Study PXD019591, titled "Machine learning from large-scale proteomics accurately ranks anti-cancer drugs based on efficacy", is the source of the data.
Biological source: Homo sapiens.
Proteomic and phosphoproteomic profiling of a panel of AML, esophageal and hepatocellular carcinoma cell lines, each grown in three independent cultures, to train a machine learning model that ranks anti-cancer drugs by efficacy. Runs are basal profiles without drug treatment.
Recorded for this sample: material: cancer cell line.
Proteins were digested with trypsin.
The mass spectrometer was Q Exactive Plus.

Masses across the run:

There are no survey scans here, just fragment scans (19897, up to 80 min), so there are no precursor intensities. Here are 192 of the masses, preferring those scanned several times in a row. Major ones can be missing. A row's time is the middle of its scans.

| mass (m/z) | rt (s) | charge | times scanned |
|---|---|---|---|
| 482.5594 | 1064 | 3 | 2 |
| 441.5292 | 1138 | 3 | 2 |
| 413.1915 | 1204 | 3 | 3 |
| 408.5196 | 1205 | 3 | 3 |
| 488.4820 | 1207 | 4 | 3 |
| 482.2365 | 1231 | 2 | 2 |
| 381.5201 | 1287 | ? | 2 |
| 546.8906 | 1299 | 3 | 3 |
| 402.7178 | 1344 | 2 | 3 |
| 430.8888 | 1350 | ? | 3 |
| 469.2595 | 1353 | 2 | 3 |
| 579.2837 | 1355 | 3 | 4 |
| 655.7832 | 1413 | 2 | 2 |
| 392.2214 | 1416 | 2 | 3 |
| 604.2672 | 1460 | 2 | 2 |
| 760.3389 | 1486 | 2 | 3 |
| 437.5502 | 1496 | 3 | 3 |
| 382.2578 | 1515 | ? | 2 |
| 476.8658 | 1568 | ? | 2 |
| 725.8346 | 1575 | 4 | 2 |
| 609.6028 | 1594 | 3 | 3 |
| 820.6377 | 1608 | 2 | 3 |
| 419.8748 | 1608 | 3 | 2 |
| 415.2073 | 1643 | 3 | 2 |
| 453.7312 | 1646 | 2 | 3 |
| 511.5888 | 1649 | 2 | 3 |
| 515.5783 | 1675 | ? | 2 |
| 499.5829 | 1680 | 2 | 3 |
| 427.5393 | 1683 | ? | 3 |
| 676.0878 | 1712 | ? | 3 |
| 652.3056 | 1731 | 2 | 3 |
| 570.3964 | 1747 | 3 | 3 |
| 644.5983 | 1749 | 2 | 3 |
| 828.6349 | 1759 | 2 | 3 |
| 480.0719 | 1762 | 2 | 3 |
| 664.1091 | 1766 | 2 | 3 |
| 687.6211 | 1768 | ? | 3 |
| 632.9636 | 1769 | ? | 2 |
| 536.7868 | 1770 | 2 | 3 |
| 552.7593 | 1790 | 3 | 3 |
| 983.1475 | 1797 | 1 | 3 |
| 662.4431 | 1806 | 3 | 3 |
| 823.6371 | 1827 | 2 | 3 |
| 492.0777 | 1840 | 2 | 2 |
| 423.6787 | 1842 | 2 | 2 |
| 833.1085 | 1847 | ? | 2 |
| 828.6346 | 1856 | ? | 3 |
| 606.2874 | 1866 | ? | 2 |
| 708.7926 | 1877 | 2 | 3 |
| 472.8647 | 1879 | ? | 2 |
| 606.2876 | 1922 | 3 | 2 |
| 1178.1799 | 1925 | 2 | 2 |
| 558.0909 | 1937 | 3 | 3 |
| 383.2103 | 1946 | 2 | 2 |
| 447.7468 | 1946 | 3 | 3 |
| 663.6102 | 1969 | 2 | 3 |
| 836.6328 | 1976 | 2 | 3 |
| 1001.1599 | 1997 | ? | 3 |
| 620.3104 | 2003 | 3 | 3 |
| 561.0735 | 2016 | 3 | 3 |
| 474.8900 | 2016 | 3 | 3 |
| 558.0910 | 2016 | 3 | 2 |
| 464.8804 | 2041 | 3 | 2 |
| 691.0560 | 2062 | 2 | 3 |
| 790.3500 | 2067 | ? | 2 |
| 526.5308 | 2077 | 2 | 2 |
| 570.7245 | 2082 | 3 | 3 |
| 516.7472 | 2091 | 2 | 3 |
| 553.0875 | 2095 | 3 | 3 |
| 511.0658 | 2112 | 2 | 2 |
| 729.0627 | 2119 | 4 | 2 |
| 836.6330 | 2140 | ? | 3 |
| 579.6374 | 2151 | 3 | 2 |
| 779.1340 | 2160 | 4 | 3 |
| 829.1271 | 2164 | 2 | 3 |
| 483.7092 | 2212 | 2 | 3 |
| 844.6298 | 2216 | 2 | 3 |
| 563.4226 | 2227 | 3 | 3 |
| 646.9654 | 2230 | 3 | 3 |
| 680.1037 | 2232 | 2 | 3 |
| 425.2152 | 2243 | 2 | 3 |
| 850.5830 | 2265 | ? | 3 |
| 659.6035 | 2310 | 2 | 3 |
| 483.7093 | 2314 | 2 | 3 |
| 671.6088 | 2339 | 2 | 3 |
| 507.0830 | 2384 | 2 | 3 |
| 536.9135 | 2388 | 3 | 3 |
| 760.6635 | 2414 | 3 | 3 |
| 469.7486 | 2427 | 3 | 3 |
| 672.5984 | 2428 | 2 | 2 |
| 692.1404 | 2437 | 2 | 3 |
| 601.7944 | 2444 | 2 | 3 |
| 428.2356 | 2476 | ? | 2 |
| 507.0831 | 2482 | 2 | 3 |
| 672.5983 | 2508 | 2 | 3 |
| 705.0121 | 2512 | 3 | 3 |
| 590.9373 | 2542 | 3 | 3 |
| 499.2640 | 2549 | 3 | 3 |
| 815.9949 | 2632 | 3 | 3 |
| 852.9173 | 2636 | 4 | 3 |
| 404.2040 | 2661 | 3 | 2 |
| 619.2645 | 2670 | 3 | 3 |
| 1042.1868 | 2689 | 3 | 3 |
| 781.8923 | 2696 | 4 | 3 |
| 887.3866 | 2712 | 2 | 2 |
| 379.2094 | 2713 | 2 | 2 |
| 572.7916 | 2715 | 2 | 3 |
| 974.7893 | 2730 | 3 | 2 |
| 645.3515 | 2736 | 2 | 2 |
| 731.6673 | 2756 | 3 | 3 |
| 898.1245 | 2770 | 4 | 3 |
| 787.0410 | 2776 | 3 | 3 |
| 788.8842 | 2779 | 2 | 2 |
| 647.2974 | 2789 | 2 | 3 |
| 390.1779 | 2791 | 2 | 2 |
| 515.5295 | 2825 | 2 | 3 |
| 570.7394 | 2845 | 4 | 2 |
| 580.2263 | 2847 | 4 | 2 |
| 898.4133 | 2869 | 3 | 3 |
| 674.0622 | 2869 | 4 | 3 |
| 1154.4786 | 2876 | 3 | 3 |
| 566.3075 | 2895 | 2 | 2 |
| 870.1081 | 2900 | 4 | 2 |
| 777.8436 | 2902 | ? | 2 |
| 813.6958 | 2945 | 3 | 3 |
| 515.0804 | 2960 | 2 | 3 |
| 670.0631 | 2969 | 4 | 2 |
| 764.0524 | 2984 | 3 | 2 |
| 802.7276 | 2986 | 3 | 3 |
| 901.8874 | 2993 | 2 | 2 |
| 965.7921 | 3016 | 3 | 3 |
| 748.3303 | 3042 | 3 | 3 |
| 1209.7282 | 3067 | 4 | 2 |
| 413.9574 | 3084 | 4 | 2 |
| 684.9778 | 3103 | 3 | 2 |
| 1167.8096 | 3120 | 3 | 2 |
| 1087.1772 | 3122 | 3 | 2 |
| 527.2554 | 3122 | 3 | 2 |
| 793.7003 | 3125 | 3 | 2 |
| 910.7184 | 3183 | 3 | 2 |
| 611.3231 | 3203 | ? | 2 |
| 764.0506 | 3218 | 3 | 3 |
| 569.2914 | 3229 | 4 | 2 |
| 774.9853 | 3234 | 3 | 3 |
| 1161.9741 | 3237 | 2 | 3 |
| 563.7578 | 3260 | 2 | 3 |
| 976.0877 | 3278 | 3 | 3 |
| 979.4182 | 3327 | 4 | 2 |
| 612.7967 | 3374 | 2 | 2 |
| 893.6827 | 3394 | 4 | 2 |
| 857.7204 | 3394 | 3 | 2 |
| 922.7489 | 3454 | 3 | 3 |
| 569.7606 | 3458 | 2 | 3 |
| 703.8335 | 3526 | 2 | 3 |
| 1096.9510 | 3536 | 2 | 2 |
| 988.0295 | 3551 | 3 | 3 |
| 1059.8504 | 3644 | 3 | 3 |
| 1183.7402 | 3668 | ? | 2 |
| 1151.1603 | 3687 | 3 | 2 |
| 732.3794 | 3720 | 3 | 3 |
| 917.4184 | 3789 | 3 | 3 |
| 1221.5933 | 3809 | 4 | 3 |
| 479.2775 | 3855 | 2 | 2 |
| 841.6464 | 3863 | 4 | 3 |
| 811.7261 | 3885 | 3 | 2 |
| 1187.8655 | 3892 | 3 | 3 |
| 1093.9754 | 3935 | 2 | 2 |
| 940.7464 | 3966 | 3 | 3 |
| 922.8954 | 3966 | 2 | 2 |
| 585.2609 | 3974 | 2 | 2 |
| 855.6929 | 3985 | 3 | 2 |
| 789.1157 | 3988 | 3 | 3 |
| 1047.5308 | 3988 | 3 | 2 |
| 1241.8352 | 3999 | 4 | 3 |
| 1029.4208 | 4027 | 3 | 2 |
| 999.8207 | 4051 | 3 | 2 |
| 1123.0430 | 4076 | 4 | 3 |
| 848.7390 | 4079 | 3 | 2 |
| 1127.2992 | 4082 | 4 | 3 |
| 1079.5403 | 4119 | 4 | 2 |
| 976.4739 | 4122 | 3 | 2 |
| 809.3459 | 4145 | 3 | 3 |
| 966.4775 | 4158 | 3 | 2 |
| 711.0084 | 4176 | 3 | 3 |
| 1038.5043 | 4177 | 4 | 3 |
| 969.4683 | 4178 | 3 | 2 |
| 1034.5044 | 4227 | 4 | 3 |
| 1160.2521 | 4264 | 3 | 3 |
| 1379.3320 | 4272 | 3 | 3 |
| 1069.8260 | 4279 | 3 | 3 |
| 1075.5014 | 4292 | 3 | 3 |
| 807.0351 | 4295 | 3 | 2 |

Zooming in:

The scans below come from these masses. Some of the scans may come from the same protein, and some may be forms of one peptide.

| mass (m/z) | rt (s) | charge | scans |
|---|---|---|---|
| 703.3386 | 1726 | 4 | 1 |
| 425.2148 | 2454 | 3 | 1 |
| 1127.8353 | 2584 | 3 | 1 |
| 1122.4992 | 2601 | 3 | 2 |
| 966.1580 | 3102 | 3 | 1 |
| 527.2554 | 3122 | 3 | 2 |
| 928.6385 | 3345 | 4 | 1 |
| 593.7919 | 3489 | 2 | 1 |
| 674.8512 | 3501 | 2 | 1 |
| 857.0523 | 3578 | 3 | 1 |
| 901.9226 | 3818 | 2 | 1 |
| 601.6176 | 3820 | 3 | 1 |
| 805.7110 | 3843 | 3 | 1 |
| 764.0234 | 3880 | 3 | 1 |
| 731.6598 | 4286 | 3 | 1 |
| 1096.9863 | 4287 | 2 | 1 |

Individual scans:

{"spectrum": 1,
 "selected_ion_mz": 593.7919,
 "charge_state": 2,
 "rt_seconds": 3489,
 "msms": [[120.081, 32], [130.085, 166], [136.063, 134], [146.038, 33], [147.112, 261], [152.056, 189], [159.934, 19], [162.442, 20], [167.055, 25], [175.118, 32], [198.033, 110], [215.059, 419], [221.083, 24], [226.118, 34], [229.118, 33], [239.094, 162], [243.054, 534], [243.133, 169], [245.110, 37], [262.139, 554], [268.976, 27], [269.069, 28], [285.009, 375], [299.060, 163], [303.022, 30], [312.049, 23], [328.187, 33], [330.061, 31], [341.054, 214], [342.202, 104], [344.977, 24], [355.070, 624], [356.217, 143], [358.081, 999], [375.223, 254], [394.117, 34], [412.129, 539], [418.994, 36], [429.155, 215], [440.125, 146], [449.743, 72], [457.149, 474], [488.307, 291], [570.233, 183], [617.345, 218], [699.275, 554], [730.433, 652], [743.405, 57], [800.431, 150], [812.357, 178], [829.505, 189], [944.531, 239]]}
Matched peaks: none made
Suggested sequence: no confident match

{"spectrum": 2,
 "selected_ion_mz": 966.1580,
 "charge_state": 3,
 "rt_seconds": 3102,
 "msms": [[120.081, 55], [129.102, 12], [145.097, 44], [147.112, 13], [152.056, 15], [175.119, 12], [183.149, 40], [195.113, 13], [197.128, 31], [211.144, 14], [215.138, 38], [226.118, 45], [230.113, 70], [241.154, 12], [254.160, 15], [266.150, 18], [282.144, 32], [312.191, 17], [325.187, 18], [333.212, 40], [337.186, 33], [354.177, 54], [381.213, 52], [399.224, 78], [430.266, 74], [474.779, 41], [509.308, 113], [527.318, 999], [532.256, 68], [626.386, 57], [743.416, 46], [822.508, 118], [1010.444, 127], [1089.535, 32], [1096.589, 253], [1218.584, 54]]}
Matched peaks: 147.112 is y(1) +K, 333.212 is y(3) +SV, 430.266 is y(4) +P, 527.318 is y(5) +P, 626.386 is y(6) +V, 822.508 is y(8) +PV, 743.416 is b(7), 1096.589 is b(10) +PQQ, 129.102 is y(1)-H2O, 509.308 is y(5)-H2O, 145.097 is a(2), 183.149 is LP-CO internal, 195.113 is PP internal, 197.128 is PV internal, 211.144 is LP internal, 226.118 is PQ internal, 254.160 is PR internal, 282.144 is PPS internal, 354.177 is PQQ internal, 381.213 is VPPS internal, 120.081 is imm. F
Suggested sequence: TAFGLPRPQQPQQEEVTS(+79.97)PVVPPSVK
Probability: 75%
Alternative assignments: TAFGLPRPQQPQQEEVT(+79.97)SPVVPPSVK, 10%
The site of the modification is ambiguous.
From: Nuclear receptor-binding protein (NRBP1, Q9UHY1)

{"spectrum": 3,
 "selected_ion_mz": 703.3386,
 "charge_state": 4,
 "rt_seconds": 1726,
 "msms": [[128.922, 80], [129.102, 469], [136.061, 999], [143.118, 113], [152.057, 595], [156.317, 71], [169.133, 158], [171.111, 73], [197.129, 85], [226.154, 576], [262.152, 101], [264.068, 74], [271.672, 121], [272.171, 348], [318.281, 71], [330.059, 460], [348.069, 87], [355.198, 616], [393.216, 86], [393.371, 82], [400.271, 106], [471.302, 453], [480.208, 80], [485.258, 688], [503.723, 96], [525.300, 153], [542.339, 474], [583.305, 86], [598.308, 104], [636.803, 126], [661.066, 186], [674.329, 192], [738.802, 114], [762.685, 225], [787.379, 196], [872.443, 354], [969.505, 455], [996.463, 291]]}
Matched peaks: 272.171 is y(2) +PR, 400.271 is y(3) +K, 471.302 is y(4) +A, 542.339 is y(5) +A, 271.672 is y(5)^2, 393.216 is y(7)^2 +NE, 872.443 is y(8) +S, 969.505 is y(9) +P, 485.258 is y(9)^2, 598.308 is y(11)^2 +PE, 762.685 is y(20)^3, 171.111 is b(2) +VA, 525.300 is b(5) +PKE, 996.463 is y(18)-H3PO4^2, 143.118 is a(2), 169.133 is PV-CO internal, 197.129 is PV internal, 226.154 is PK internal, 355.198 is PKE internal
Suggested sequence: VAPKEPVEETDRPS(+79.97)PEPSNEAAKPR
Probability: 70%
Alternative assignments: VAPKEPVEET(+79.97)DRPSPEPSNEAAKPR, 20%
The site of the modification is ambiguous.
From: Opioid growth factor receptor-like protein 1 (OGFRL1, Q5TC84)

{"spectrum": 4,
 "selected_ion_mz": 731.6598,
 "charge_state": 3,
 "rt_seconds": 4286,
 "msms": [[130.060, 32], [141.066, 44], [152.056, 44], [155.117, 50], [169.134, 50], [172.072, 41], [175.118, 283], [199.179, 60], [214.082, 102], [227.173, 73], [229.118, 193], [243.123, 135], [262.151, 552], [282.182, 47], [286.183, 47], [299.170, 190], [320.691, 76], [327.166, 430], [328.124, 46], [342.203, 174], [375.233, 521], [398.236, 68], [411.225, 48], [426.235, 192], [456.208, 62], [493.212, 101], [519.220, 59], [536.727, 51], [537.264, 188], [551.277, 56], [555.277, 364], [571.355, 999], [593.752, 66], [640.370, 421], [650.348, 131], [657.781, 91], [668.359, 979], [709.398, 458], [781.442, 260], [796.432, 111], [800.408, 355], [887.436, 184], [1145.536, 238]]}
Matched peaks: 175.118 is y(1) +R, 262.151 is y(2) +S, 375.233 is y(3) +L, 571.355 is y(5) +PV, 286.183 is y(5)^2, 493.212 is y(8)^2 +SC(+57.02)S(+79.97), 536.727 is y(9)^2 +S, 593.752 is y(11)^2 +GG, 657.781 is y(13)^2 +AG, 640.370 is y(6)-H3PO4, 320.691 is y(6)-H3PO4^2, 800.408 is y(7)-H3PO4, 887.436 is y(8)-H3PO4, 1145.536 is y(12)-H3PO4, 214.082 is b(3)-H3PO4, 327.166 is b(4)-H3PO4, 426.235 is b(5)-H3PO4, 555.277 is b(6)-H3PO4, 668.359 is b(7)-H3PO4, 781.442 is b(8)-H3PO4, 172.072 is GGG internal, 199.179 is LI-CO internal, 227.173 is LI internal, 229.118 is VE internal, 299.170 is IAGG internal, 342.203 is IVE internal
Suggested sequence: SGS(+79.97)IVELIAGGGSSC(+57.02)S(+79.97)PVLSR
Probability: 60%
Alternative assignments: S(+79.97)GSIVELIAGGGSSC(+57.02)S(+79.97)PVLSR, 40%
The site of the modification is ambiguous.
From: Huntingtin (HTT, P42858)

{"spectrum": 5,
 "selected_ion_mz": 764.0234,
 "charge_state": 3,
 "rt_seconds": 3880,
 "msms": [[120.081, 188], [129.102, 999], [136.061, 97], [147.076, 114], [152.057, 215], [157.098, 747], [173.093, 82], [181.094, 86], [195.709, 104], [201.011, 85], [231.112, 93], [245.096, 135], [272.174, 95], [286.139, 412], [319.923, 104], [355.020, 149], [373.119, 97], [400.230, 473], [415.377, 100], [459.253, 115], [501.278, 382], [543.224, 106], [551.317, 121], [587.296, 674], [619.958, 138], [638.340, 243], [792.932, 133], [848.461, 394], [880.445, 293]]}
Matched peaks: 400.230 is y(3) +PQR, 501.278 is y(4) +T, 638.340 is y(5) +H, 848.461 is y(7) +PI, 157.098 is b(2) +GV, 286.139 is b(3) +E, 459.253 is y(8)-H3PO4^2, 551.317 is y(10)-H3PO4^2, 880.445 is y(16)-H3PO4^2, 129.102 is a(2), 245.096 is PM(+15.99) internal, 120.081 is imm. F
Suggested sequence: GVEFPM(+15.99)ADLDALS(+79.97)PIHTPQR
Probability: 90%
From: TOM1-like protein 2 (TOM1L2, Q6ZVM7)

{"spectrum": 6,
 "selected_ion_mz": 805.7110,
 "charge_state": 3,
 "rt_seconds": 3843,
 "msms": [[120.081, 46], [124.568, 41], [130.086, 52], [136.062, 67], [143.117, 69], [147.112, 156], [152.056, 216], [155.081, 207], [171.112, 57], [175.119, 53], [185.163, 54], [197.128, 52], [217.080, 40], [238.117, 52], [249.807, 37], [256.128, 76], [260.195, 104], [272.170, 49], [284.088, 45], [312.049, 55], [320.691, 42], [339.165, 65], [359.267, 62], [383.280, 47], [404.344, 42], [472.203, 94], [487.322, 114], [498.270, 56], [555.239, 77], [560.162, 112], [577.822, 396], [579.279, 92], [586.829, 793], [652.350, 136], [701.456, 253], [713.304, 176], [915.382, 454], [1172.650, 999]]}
Matched peaks: 147.112 is y(1) +K, 260.195 is y(2) +L, 359.267 is y(3) +V, 487.322 is y(4) +Q, 701.456 is y(6) +TI, 1172.650 is y(11), 586.829 is y(11)^2, 652.350 is y(12)^2 +M, 130.086 is y(1)-NH3, 577.822 is y(11)-H2O^2, 713.304 is b(8)-H3PO4, 915.382 is b(10)-H3PO4, 143.117 is AV-CO internal, 155.081 is PG internal, 171.112 is AV internal, 197.128 is PV internal, 217.080 is TD internal, 238.117 is PGT-H2O internal, 256.128 is PGT internal, 472.203 is PGTTD internal, 498.270 is PVMAV internal
Suggested sequence: STSDGS(+79.97)PVMAVMPGTTDTIQVLK
Probability: 50%
Alternative assignments: S(+79.97)TSDGSPVMAVMPGTTDTIQVLK, 25%; STS(+79.97)DGSPVMAVMPGTTDTIQVLK, 10%; ST(+79.97)SDGSPVMAVMPGTTDTIQVLK, 5%
The site of the modification is ambiguous.
From: Endoribonuclease Dicer (DICER1, Q9UPY3)

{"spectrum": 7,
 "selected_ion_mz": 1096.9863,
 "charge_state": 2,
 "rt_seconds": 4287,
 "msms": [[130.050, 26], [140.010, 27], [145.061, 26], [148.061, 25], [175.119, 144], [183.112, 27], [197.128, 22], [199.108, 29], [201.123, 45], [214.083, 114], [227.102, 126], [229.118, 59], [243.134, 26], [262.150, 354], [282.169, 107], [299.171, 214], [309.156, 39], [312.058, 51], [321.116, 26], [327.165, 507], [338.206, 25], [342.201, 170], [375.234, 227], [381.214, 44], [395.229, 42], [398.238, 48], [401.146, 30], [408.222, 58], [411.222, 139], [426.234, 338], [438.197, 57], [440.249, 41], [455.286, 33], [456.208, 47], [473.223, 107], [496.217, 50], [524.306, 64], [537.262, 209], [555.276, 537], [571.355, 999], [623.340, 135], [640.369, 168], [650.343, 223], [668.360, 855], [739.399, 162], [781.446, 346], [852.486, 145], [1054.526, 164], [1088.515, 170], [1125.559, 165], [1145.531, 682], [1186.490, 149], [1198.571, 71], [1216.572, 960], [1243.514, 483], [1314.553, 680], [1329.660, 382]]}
Matched peaks: 175.119 is y(1) +R, 262.150 is y(2) +S, 375.234 is y(3) +L, 571.355 is y(5) +PV, 1186.490 is y(11), 1243.514 is y(12) +G, 1314.553 is y(13) +A, 145.061 is b(2) +SG, 312.058 is b(3) +S(+79.97), 1088.515 is y(11)-H3PO4, 1145.531 is y(12)-H3PO4, 1216.572 is y(13)-H3PO4, 1329.660 is y(14)-H3PO4, 214.083 is b(3)-H3PO4, 327.165 is b(4)-H3PO4, 426.234 is b(5)-H3PO4, 555.276 is b(6)-H3PO4, 668.360 is b(7)-H3PO4, 781.446 is b(8)-H3PO4, 852.486 is b(9)-H3PO4, 183.112 is LS-H2O internal, 197.128 is PV internal, 201.123 is LS internal, 229.118 is VE internal, 243.134 is EL internal, 299.171 is IAGG internal, 342.201 is IVE internal, 455.286 is IVEL internal
Suggested sequence: SGS(+79.97)IVELIAGGGSSC(+57.02)S(+79.97)PVLSR
Probability: 65%
Alternative assignments: S(+79.97)GSIVELIAGGGSSC(+57.02)S(+79.97)PVLSR, 30%
The site of the modification is ambiguous.
From: Huntingtin (HTT, P42858)

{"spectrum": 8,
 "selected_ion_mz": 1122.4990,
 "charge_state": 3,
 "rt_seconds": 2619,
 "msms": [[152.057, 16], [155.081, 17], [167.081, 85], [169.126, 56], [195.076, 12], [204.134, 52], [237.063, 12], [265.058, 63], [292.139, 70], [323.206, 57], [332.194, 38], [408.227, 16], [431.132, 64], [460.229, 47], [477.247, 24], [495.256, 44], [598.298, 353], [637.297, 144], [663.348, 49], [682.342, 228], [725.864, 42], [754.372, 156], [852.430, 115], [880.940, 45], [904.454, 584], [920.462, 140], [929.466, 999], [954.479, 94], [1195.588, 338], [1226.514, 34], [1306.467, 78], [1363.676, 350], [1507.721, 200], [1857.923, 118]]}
Matched peaks: 204.134 is y(2) +GK, 332.194 is y(3) +Q, 637.297 is y(6) +SSM, 904.454 is y(9) +PAV, 1195.588 is y(12) +PGH, 598.298 is y(12)^2, 1363.676 is y(14) +PA, 682.342 is y(14)^2, 725.864 is y(15)^2 +S, 1507.721 is y(16) +G, 754.372 is y(16)^2, 852.430 is y(18)^2 +PV, 880.940 is y(19)^2 +G, 1857.923 is y(20) +P, 929.466 is y(20)^2, 920.462 is y(20)-H2O^2, 167.081 is b(2)-H2O, 431.132 is b(4)-H2O, 155.081 is PG internal, 237.063 is PS(+79.97)-CO internal, 265.058 is PS(+79.97) internal, 292.139 is PGH internal, 460.229 is PAPGH internal, 495.256 is PGPVGS internal
Suggested sequence: (+42.01)-AAPS(+79.97)PSGGGGSGGGSGSGTPGPVGSPAPGHPAVSSMQGK
Probability: 40%
Alternative assignments: (+42.01)-AAPSPSGGGGSGGGSGSGT(+79.97)PGPVGSPAPGHPAVSSMQGK, 10%; (+42.01)-AAPSPSGGGGSGGGSGS(+79.97)GTPGPVGSPAPGHPAVSSMQGK, 10%; (+42.01)-AAPSPSGGGGSGGGS(+79.97)GSGTPGPVGSPAPGHPAVSSMQGK, 10%; none of these, 30%
The site of the modification is ambiguous.
From: Dual specificity mitogen-activated protein kinase kinase 4 (MAP2K4, P45985), if the peptide is right

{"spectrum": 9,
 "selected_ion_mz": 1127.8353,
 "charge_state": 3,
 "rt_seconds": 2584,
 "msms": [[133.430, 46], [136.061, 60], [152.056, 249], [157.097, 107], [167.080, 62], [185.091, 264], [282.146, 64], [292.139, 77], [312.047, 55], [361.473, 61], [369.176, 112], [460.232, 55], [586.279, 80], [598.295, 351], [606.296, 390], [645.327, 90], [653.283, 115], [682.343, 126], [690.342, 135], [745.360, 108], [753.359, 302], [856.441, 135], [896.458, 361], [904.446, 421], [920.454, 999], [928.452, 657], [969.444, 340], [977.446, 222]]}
Matched peaks: 653.283 is y(6), 920.454 is y(9) +PAV, 606.296 is y(12)^2 +PGH, 690.342 is y(14)^2 +PA, 977.446 is y(20)^2, 185.091 is b(2) +(+42.01)-AA, 282.146 is b(3) +P, 369.176 is b(4) +S, 753.359 is y(16)-H3PO4^2, 928.452 is y(20)-H3PO4^2, 167.080 is b(2)-H2O, 157.097 is a(2), 292.139 is PGH internal, 460.232 is PAPGH internal
Suggested sequence: (+42.01)-AAPSPSGGGGSGGGSGSGTPGPVGS(+79.97)PAPGHPAVSSM(+15.99)QGK
Probability: 60%
Alternative assignments: none of these, 40%
From: Dual specificity mitogen-activated protein kinase kinase 4 (MAP2K4, P45985), if the peptide is right

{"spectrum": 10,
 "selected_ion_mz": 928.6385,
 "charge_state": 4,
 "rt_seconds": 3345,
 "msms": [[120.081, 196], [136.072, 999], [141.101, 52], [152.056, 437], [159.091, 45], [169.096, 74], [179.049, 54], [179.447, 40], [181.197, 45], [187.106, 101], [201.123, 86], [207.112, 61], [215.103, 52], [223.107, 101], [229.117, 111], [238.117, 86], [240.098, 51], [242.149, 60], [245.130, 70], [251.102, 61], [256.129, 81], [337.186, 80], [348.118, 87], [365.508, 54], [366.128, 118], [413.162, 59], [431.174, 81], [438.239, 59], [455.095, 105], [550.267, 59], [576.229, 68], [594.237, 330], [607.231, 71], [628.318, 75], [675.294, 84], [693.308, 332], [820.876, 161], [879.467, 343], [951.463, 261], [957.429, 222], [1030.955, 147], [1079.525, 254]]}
Matched peaks: 251.102 is b(2) +YS, 366.128 is b(3) +D, 594.237 is b(5) +VE, 693.308 is b(6) +V, 628.318 is y(5)-H3PO4, 348.118 is b(3)-H2O, 576.229 is b(5)-H2O, 675.294 is b(6)-H2O, 223.107 is a(2), 431.174 is SDVE internal, 120.081 is imm. F
Suggested sequence: YSDVEVPAS(+79.97)VTGYSFASDGDSGTC(+57.02)SPLRHS(+79.97)FQK
Probability: 5%
Alternative assignments: YSDVEVPASVTGYS(+79.97)FASDGDSGTC(+57.02)SPLRHS(+79.97)FQK, 5%; YSDVEVPASVTGYSFAS(+79.97)DGDSGTC(+57.02)SPLRHS(+79.97)FQK, 5%; YSDVEVPASVTGYSFASDGDSGTC(+57.02)S(+79.97)PLRHS(+79.97)FQK, 5%; none of these, 80%
The site of the modification is ambiguous.
From: Alpha-adducin (ADD1, P35611), if the peptide is right

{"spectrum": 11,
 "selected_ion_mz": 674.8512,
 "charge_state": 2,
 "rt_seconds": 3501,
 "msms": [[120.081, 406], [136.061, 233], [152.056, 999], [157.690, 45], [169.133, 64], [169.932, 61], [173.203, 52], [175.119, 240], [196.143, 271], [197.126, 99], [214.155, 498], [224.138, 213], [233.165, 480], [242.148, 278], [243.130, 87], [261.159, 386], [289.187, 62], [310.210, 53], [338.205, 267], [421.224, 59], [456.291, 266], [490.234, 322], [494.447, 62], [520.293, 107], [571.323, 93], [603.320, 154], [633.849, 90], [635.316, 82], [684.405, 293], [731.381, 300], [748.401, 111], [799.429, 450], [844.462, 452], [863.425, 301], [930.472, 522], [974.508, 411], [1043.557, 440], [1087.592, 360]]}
Matched peaks: 175.119 is y(1) +R, 421.224 is y(3) +VM(+15.99), 520.293 is y(4) +V, 635.316 is y(5) +D, 748.401 is y(6) +L, 863.425 is y(7) +D, 242.148 is b(2) +QL, 456.291 is y(4)-CH4SO, 571.323 is y(5)-CH4SO, 684.405 is y(6)-CH4SO, 731.381 is y(6)-NH3, 799.429 is y(7)-CH4SO, 930.472 is y(8)-CH4SO, 1043.557 is y(9)-CH4SO, 224.138 is b(2)-H2O, 338.205 is b(3)-NH3, 214.155 is a(2)
Suggested sequence: QLLMDLDVVM(+15.99)R
Probability: 99%
From: Dual specificity mitogen-activated protein kinase kinase 4 (MAP2K4, P45985)

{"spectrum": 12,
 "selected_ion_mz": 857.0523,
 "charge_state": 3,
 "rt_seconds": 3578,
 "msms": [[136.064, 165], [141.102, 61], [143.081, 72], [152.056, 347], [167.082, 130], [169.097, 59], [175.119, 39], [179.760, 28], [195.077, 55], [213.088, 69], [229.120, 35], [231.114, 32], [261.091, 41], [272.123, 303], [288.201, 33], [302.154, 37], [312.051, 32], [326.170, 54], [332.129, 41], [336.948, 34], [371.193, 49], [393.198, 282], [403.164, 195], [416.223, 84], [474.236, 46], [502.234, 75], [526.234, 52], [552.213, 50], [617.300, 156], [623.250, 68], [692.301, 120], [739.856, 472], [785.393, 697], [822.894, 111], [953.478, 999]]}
Matched peaks: 175.119 is y(1) +R, 416.223 is y(4) +PSG, 617.300 is y(6) +SN, 785.393 is y(8) +PA, 393.198 is y(8)^2, 953.478 is y(10) +PA, 739.856 is y(15)^2, 143.081 is b(2) +AA, 272.123 is b(3) +E, 403.164 is b(4) +M, 502.234 is b(5) +V, 822.894 is y(17)-H3PO4^2, 474.236 is a(5), 141.102 is AP-CO internal, 169.097 is AP internal, 213.088 is PD internal, 229.120 is DL internal, 231.114 is MV internal, 261.091 is EM internal, 326.170 is PDL internal, 332.129 is AEM internal, 526.234 is PPMEA internal
Suggested sequence: AAEMVPDLPS(+79.97)PPMEAPAPASNPSGR
Probability: 90%
From: TOM1-like protein 2 (TOM1L2, Q6ZVM7)

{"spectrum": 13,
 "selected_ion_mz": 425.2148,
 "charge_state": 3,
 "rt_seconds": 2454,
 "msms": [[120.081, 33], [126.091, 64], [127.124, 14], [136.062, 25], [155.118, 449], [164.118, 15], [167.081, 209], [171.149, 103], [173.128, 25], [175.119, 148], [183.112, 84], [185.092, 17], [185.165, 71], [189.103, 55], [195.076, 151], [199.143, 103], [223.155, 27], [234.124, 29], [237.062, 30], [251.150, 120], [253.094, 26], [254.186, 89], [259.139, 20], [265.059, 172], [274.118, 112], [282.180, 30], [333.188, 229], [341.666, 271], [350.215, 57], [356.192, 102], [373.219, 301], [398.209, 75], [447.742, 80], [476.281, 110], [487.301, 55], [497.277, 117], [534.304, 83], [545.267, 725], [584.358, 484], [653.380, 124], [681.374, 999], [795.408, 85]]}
Matched peaks: 175.119 is y(1) +R, 333.188 is y(3) +TG, 545.267 is y(5) +PD, 341.666 is y(6)^2 +H, 795.408 is y(7) +I, 398.209 is y(7)^2, 447.742 is y(8)^2 +V, 497.277 is y(9)^2 +V, 183.112 is b(2)-H3PO4, 282.180 is b(3)-H3PO4, 253.094 is a(2), 350.215 is VIH internal
Suggested sequence: S(+79.97)IVVIHPDTGR
Probability: 99%
From: Periplakin (PPL, O60437)

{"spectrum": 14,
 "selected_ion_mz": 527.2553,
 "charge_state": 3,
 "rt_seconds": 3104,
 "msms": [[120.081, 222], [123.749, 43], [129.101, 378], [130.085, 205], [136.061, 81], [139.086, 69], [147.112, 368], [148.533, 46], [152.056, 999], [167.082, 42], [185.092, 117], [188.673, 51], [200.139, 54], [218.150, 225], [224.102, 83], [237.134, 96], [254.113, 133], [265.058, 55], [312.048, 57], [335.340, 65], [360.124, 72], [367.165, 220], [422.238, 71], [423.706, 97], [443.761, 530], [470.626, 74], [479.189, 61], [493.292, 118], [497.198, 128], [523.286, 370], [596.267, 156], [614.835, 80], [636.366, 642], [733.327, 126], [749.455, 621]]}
Matched peaks: 147.112 is y(1) +K, 218.150 is y(2) +A, 422.238 is y(4) +GF, 523.286 is y(5) +T, 636.366 is y(6) +L, 749.455 is y(7) +I, 443.761 is y(8)^2 +H, 493.292 is y(9)^2 +V, 614.835 is y(12)^2 +AGD, 265.058 is b(2) +S(+79.97)P, 129.101 is y(1)-H2O, 130.085 is y(1)-NH3, 200.139 is y(2)-H2O, 167.082 is b(2)-H3PO4, 254.113 is b(3)-H3PO4, 497.198 is b(6)-H3PO4, 596.267 is b(7)-H3PO4, 733.327 is b(8)-H3PO4, 367.165 is b(8)-H3PO4^2, 423.706 is b(9)-H3PO4^2, 185.092 is PS internal, 237.134 is VH internal, 120.081 is imm. F
Suggested sequence: S(+79.97)PSAGDVHILTGFAK
Probability: 95%
From: Phosphatidylinositide phosphatase SAC2 (INPP5F, Q9Y2H2)

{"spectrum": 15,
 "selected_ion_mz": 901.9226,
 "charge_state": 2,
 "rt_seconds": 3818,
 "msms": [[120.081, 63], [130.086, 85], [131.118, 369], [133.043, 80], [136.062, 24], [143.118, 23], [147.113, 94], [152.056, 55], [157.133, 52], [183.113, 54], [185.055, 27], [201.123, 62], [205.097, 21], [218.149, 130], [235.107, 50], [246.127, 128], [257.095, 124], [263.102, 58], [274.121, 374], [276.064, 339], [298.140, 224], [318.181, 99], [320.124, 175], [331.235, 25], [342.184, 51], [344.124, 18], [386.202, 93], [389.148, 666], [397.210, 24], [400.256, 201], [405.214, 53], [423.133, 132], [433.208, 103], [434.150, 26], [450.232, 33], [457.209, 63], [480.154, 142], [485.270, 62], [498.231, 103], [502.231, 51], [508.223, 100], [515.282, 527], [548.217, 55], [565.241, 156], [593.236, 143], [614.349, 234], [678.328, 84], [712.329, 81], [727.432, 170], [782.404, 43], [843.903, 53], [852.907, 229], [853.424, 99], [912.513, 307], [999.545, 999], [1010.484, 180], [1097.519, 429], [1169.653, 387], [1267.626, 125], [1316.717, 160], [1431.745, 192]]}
Matched peaks: 147.113 is y(1) +K, 218.149 is y(2) +A, 331.235 is y(3) +I, 498.231 is y(4) +S(+79.97), 712.329 is y(6) +VD, 1010.484 is y(9) +GQL, 1097.519 is y(10) +S, 1267.626 is y(12) +GI, 274.121 is b(2) +LC(+57.02), 389.148 is b(3) +D, 593.236 is b(5) +FG, 130.086 is y(1)-NH3, 201.123 is y(2)-NH3, 400.256 is y(4)-H3PO4, 515.282 is y(5)-H3PO4, 614.349 is y(6)-H3PO4, 727.432 is y(7)-H3PO4, 912.513 is y(9)-H3PO4, 999.545 is y(10)-H3PO4, 1169.653 is y(12)-H3PO4, 1316.717 is y(13)-H3PO4, 1431.745 is y(14)-H3PO4, 246.127 is a(2), 565.241 is a(5), 205.097 is FG internal, 235.107 is DF-CO internal, 263.102 is DF internal, 276.064 is C(+57.02)D internal, 318.181 is FGI internal, 320.124 is DFG internal, 386.202 is ISGQ internal, 405.214 is FGIS internal, 423.133 is C(+57.02)DF internal, 433.208 is DFGI internal, 480.154 is C(+57.02)DFG internal, 120.081 is imm. F, 133.043 is imm. C(cam)
Suggested sequence: LC(+57.02)DFGISGQLVDS(+79.97)IAK
Probability: 99%
From: Dual specificity mitogen-activated protein kinase kinase 4 (MAP2K4, P45985)

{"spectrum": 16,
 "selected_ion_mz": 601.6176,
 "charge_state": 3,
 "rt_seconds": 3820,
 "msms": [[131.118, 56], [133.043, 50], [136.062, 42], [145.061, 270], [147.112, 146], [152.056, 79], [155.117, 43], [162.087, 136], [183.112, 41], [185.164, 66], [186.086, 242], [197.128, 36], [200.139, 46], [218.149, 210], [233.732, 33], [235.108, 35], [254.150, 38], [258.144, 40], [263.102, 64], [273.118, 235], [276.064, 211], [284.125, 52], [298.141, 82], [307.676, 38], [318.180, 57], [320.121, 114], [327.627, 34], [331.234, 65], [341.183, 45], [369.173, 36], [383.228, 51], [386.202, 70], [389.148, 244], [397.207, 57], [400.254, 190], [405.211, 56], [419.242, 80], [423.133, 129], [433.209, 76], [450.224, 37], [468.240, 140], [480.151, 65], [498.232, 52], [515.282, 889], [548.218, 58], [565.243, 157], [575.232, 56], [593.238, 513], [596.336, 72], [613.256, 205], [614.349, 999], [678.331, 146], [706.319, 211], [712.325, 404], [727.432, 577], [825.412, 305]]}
Same neutral mass as scan 15, in a different charge state and at about the same time. Recurring here: that scan's b(3), b(5), y(1), y(2), y(3), y(4) and y(6).
Matched peaks: 147.112 is y(1) +K, 218.149 is y(2) +A, 331.234 is y(3) +I, 498.232 is y(4) +S(+79.97), 613.256 is y(5) +D, 712.325 is y(6) +V, 825.412 is y(7) +L, 389.148 is b(3) +LC(+57.02)D, 593.238 is b(5) +FG, 706.319 is b(6) +I, 200.139 is y(2)-H2O, 400.254 is y(4)-H3PO4, 515.282 is y(5)-H3PO4, 258.144 is y(5)-H3PO4^2, 614.349 is y(6)-H3PO4, 307.676 is y(6)-H3PO4^2, 727.432 is y(7)-H3PO4, 575.232 is b(5)-H2O, 565.243 is a(5), 145.061 is SG internal, 186.086 is GQ internal, 235.108 is DF-CO internal, 263.102 is DF internal, 273.118 is SGQ internal, 276.064 is C(+57.02)D internal, 318.180 is FGI internal, 320.121 is DFG internal, 386.202 is ISGQ internal, 405.211 is FGIS internal, 423.133 is C(+57.02)DF internal, 433.209 is DFGI internal, 480.151 is C(+57.02)DFG internal, 133.043 is imm. C(cam)
Suggested sequence: LC(+57.02)DFGISGQLVDS(+79.97)IAK
Probability: 99%
From: Dual specificity mitogen-activated protein kinase kinase 4 (MAP2K4, P45985)

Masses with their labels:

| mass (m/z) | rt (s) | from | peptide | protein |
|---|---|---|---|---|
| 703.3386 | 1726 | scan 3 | VAPKEPVEETDRPS(+79.97)PEPSNEAAKPR (site uncertain) | OGFRL1 |
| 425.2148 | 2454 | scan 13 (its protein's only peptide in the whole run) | S(+79.97)IVVIHPDTGR | PPL (rests on one peptide) |
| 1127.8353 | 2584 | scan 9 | (+42.01)-AAPSPSGGGGSGGGSGSGTPGPVGS(+79.97)PAPGHPAVSSM(+15.99)QGK (uncertain) | MAP2K4, if the peptide is right |
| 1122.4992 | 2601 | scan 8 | (+42.01)-AAPS(+79.97)PSGGGGSGGGSGSGTPGPVGSPAPGHPAVSSMQGK (only a guess) | MAP2K4, if the peptide is right |
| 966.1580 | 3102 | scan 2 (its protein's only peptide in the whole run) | TAFGLPRPQQPQQEEVTS(+79.97)PVVPPSVK (site uncertain) | NRBP1 (rests on one peptide) |
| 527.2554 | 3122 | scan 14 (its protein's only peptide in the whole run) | S(+79.97)PSAGDVHILTGFAK | INPP5F (rests on one peptide) |
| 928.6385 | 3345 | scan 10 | YSDVEVPAS(+79.97)VTGYSFASDGDSGTC(+57.02)SPLRHS(+79.97)FQK (only a guess) | ADD1, if the peptide is right |
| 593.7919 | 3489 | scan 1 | unassigned | - |
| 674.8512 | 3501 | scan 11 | QLLMDLDVVM(+15.99)R | MAP2K4 |
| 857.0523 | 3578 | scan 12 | AAEMVPDLPS(+79.97)PPMEAPAPASNPSGR | TOM1L2 |
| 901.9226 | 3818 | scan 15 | LC(+57.02)DFGISGQLVDS(+79.97)IAK | MAP2K4 |
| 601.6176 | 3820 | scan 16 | LC(+57.02)DFGISGQLVDS(+79.97)IAK | MAP2K4 |
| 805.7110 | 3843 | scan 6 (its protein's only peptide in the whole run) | STSDGS(+79.97)PVMAVMPGTTDTIQVLK (site uncertain) | DICER1 (rests on one peptide) |
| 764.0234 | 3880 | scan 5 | GVEFPM(+15.99)ADLDALS(+79.97)PIHTPQR | TOM1L2 |
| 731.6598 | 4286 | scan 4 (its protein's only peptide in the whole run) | SGS(+79.97)IVELIAGGGSSC(+57.02)S(+79.97)PVLSR (site uncertain) | HTT (rests on one peptide) |
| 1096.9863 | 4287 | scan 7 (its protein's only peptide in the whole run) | SGS(+79.97)IVELIAGGGSSC(+57.02)S(+79.97)PVLSR (site uncertain) | HTT (rests on one peptide) |

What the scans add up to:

- Scans 5 and 12: 2 peptides of TOM1-like protein 2 (TOM1L2, Q6ZVM7). These scans cover residues 148-167 and 470-494 of its 507 residues.
- Scans 11, 15 and 16: 2 peptides of Dual specificity mitogen-activated protein kinase kinase 4 (MAP2K4, P45985). These scans cover residues 144-154 and 245-260 of its 399 residues. Scans 8 and 9 may belong here too.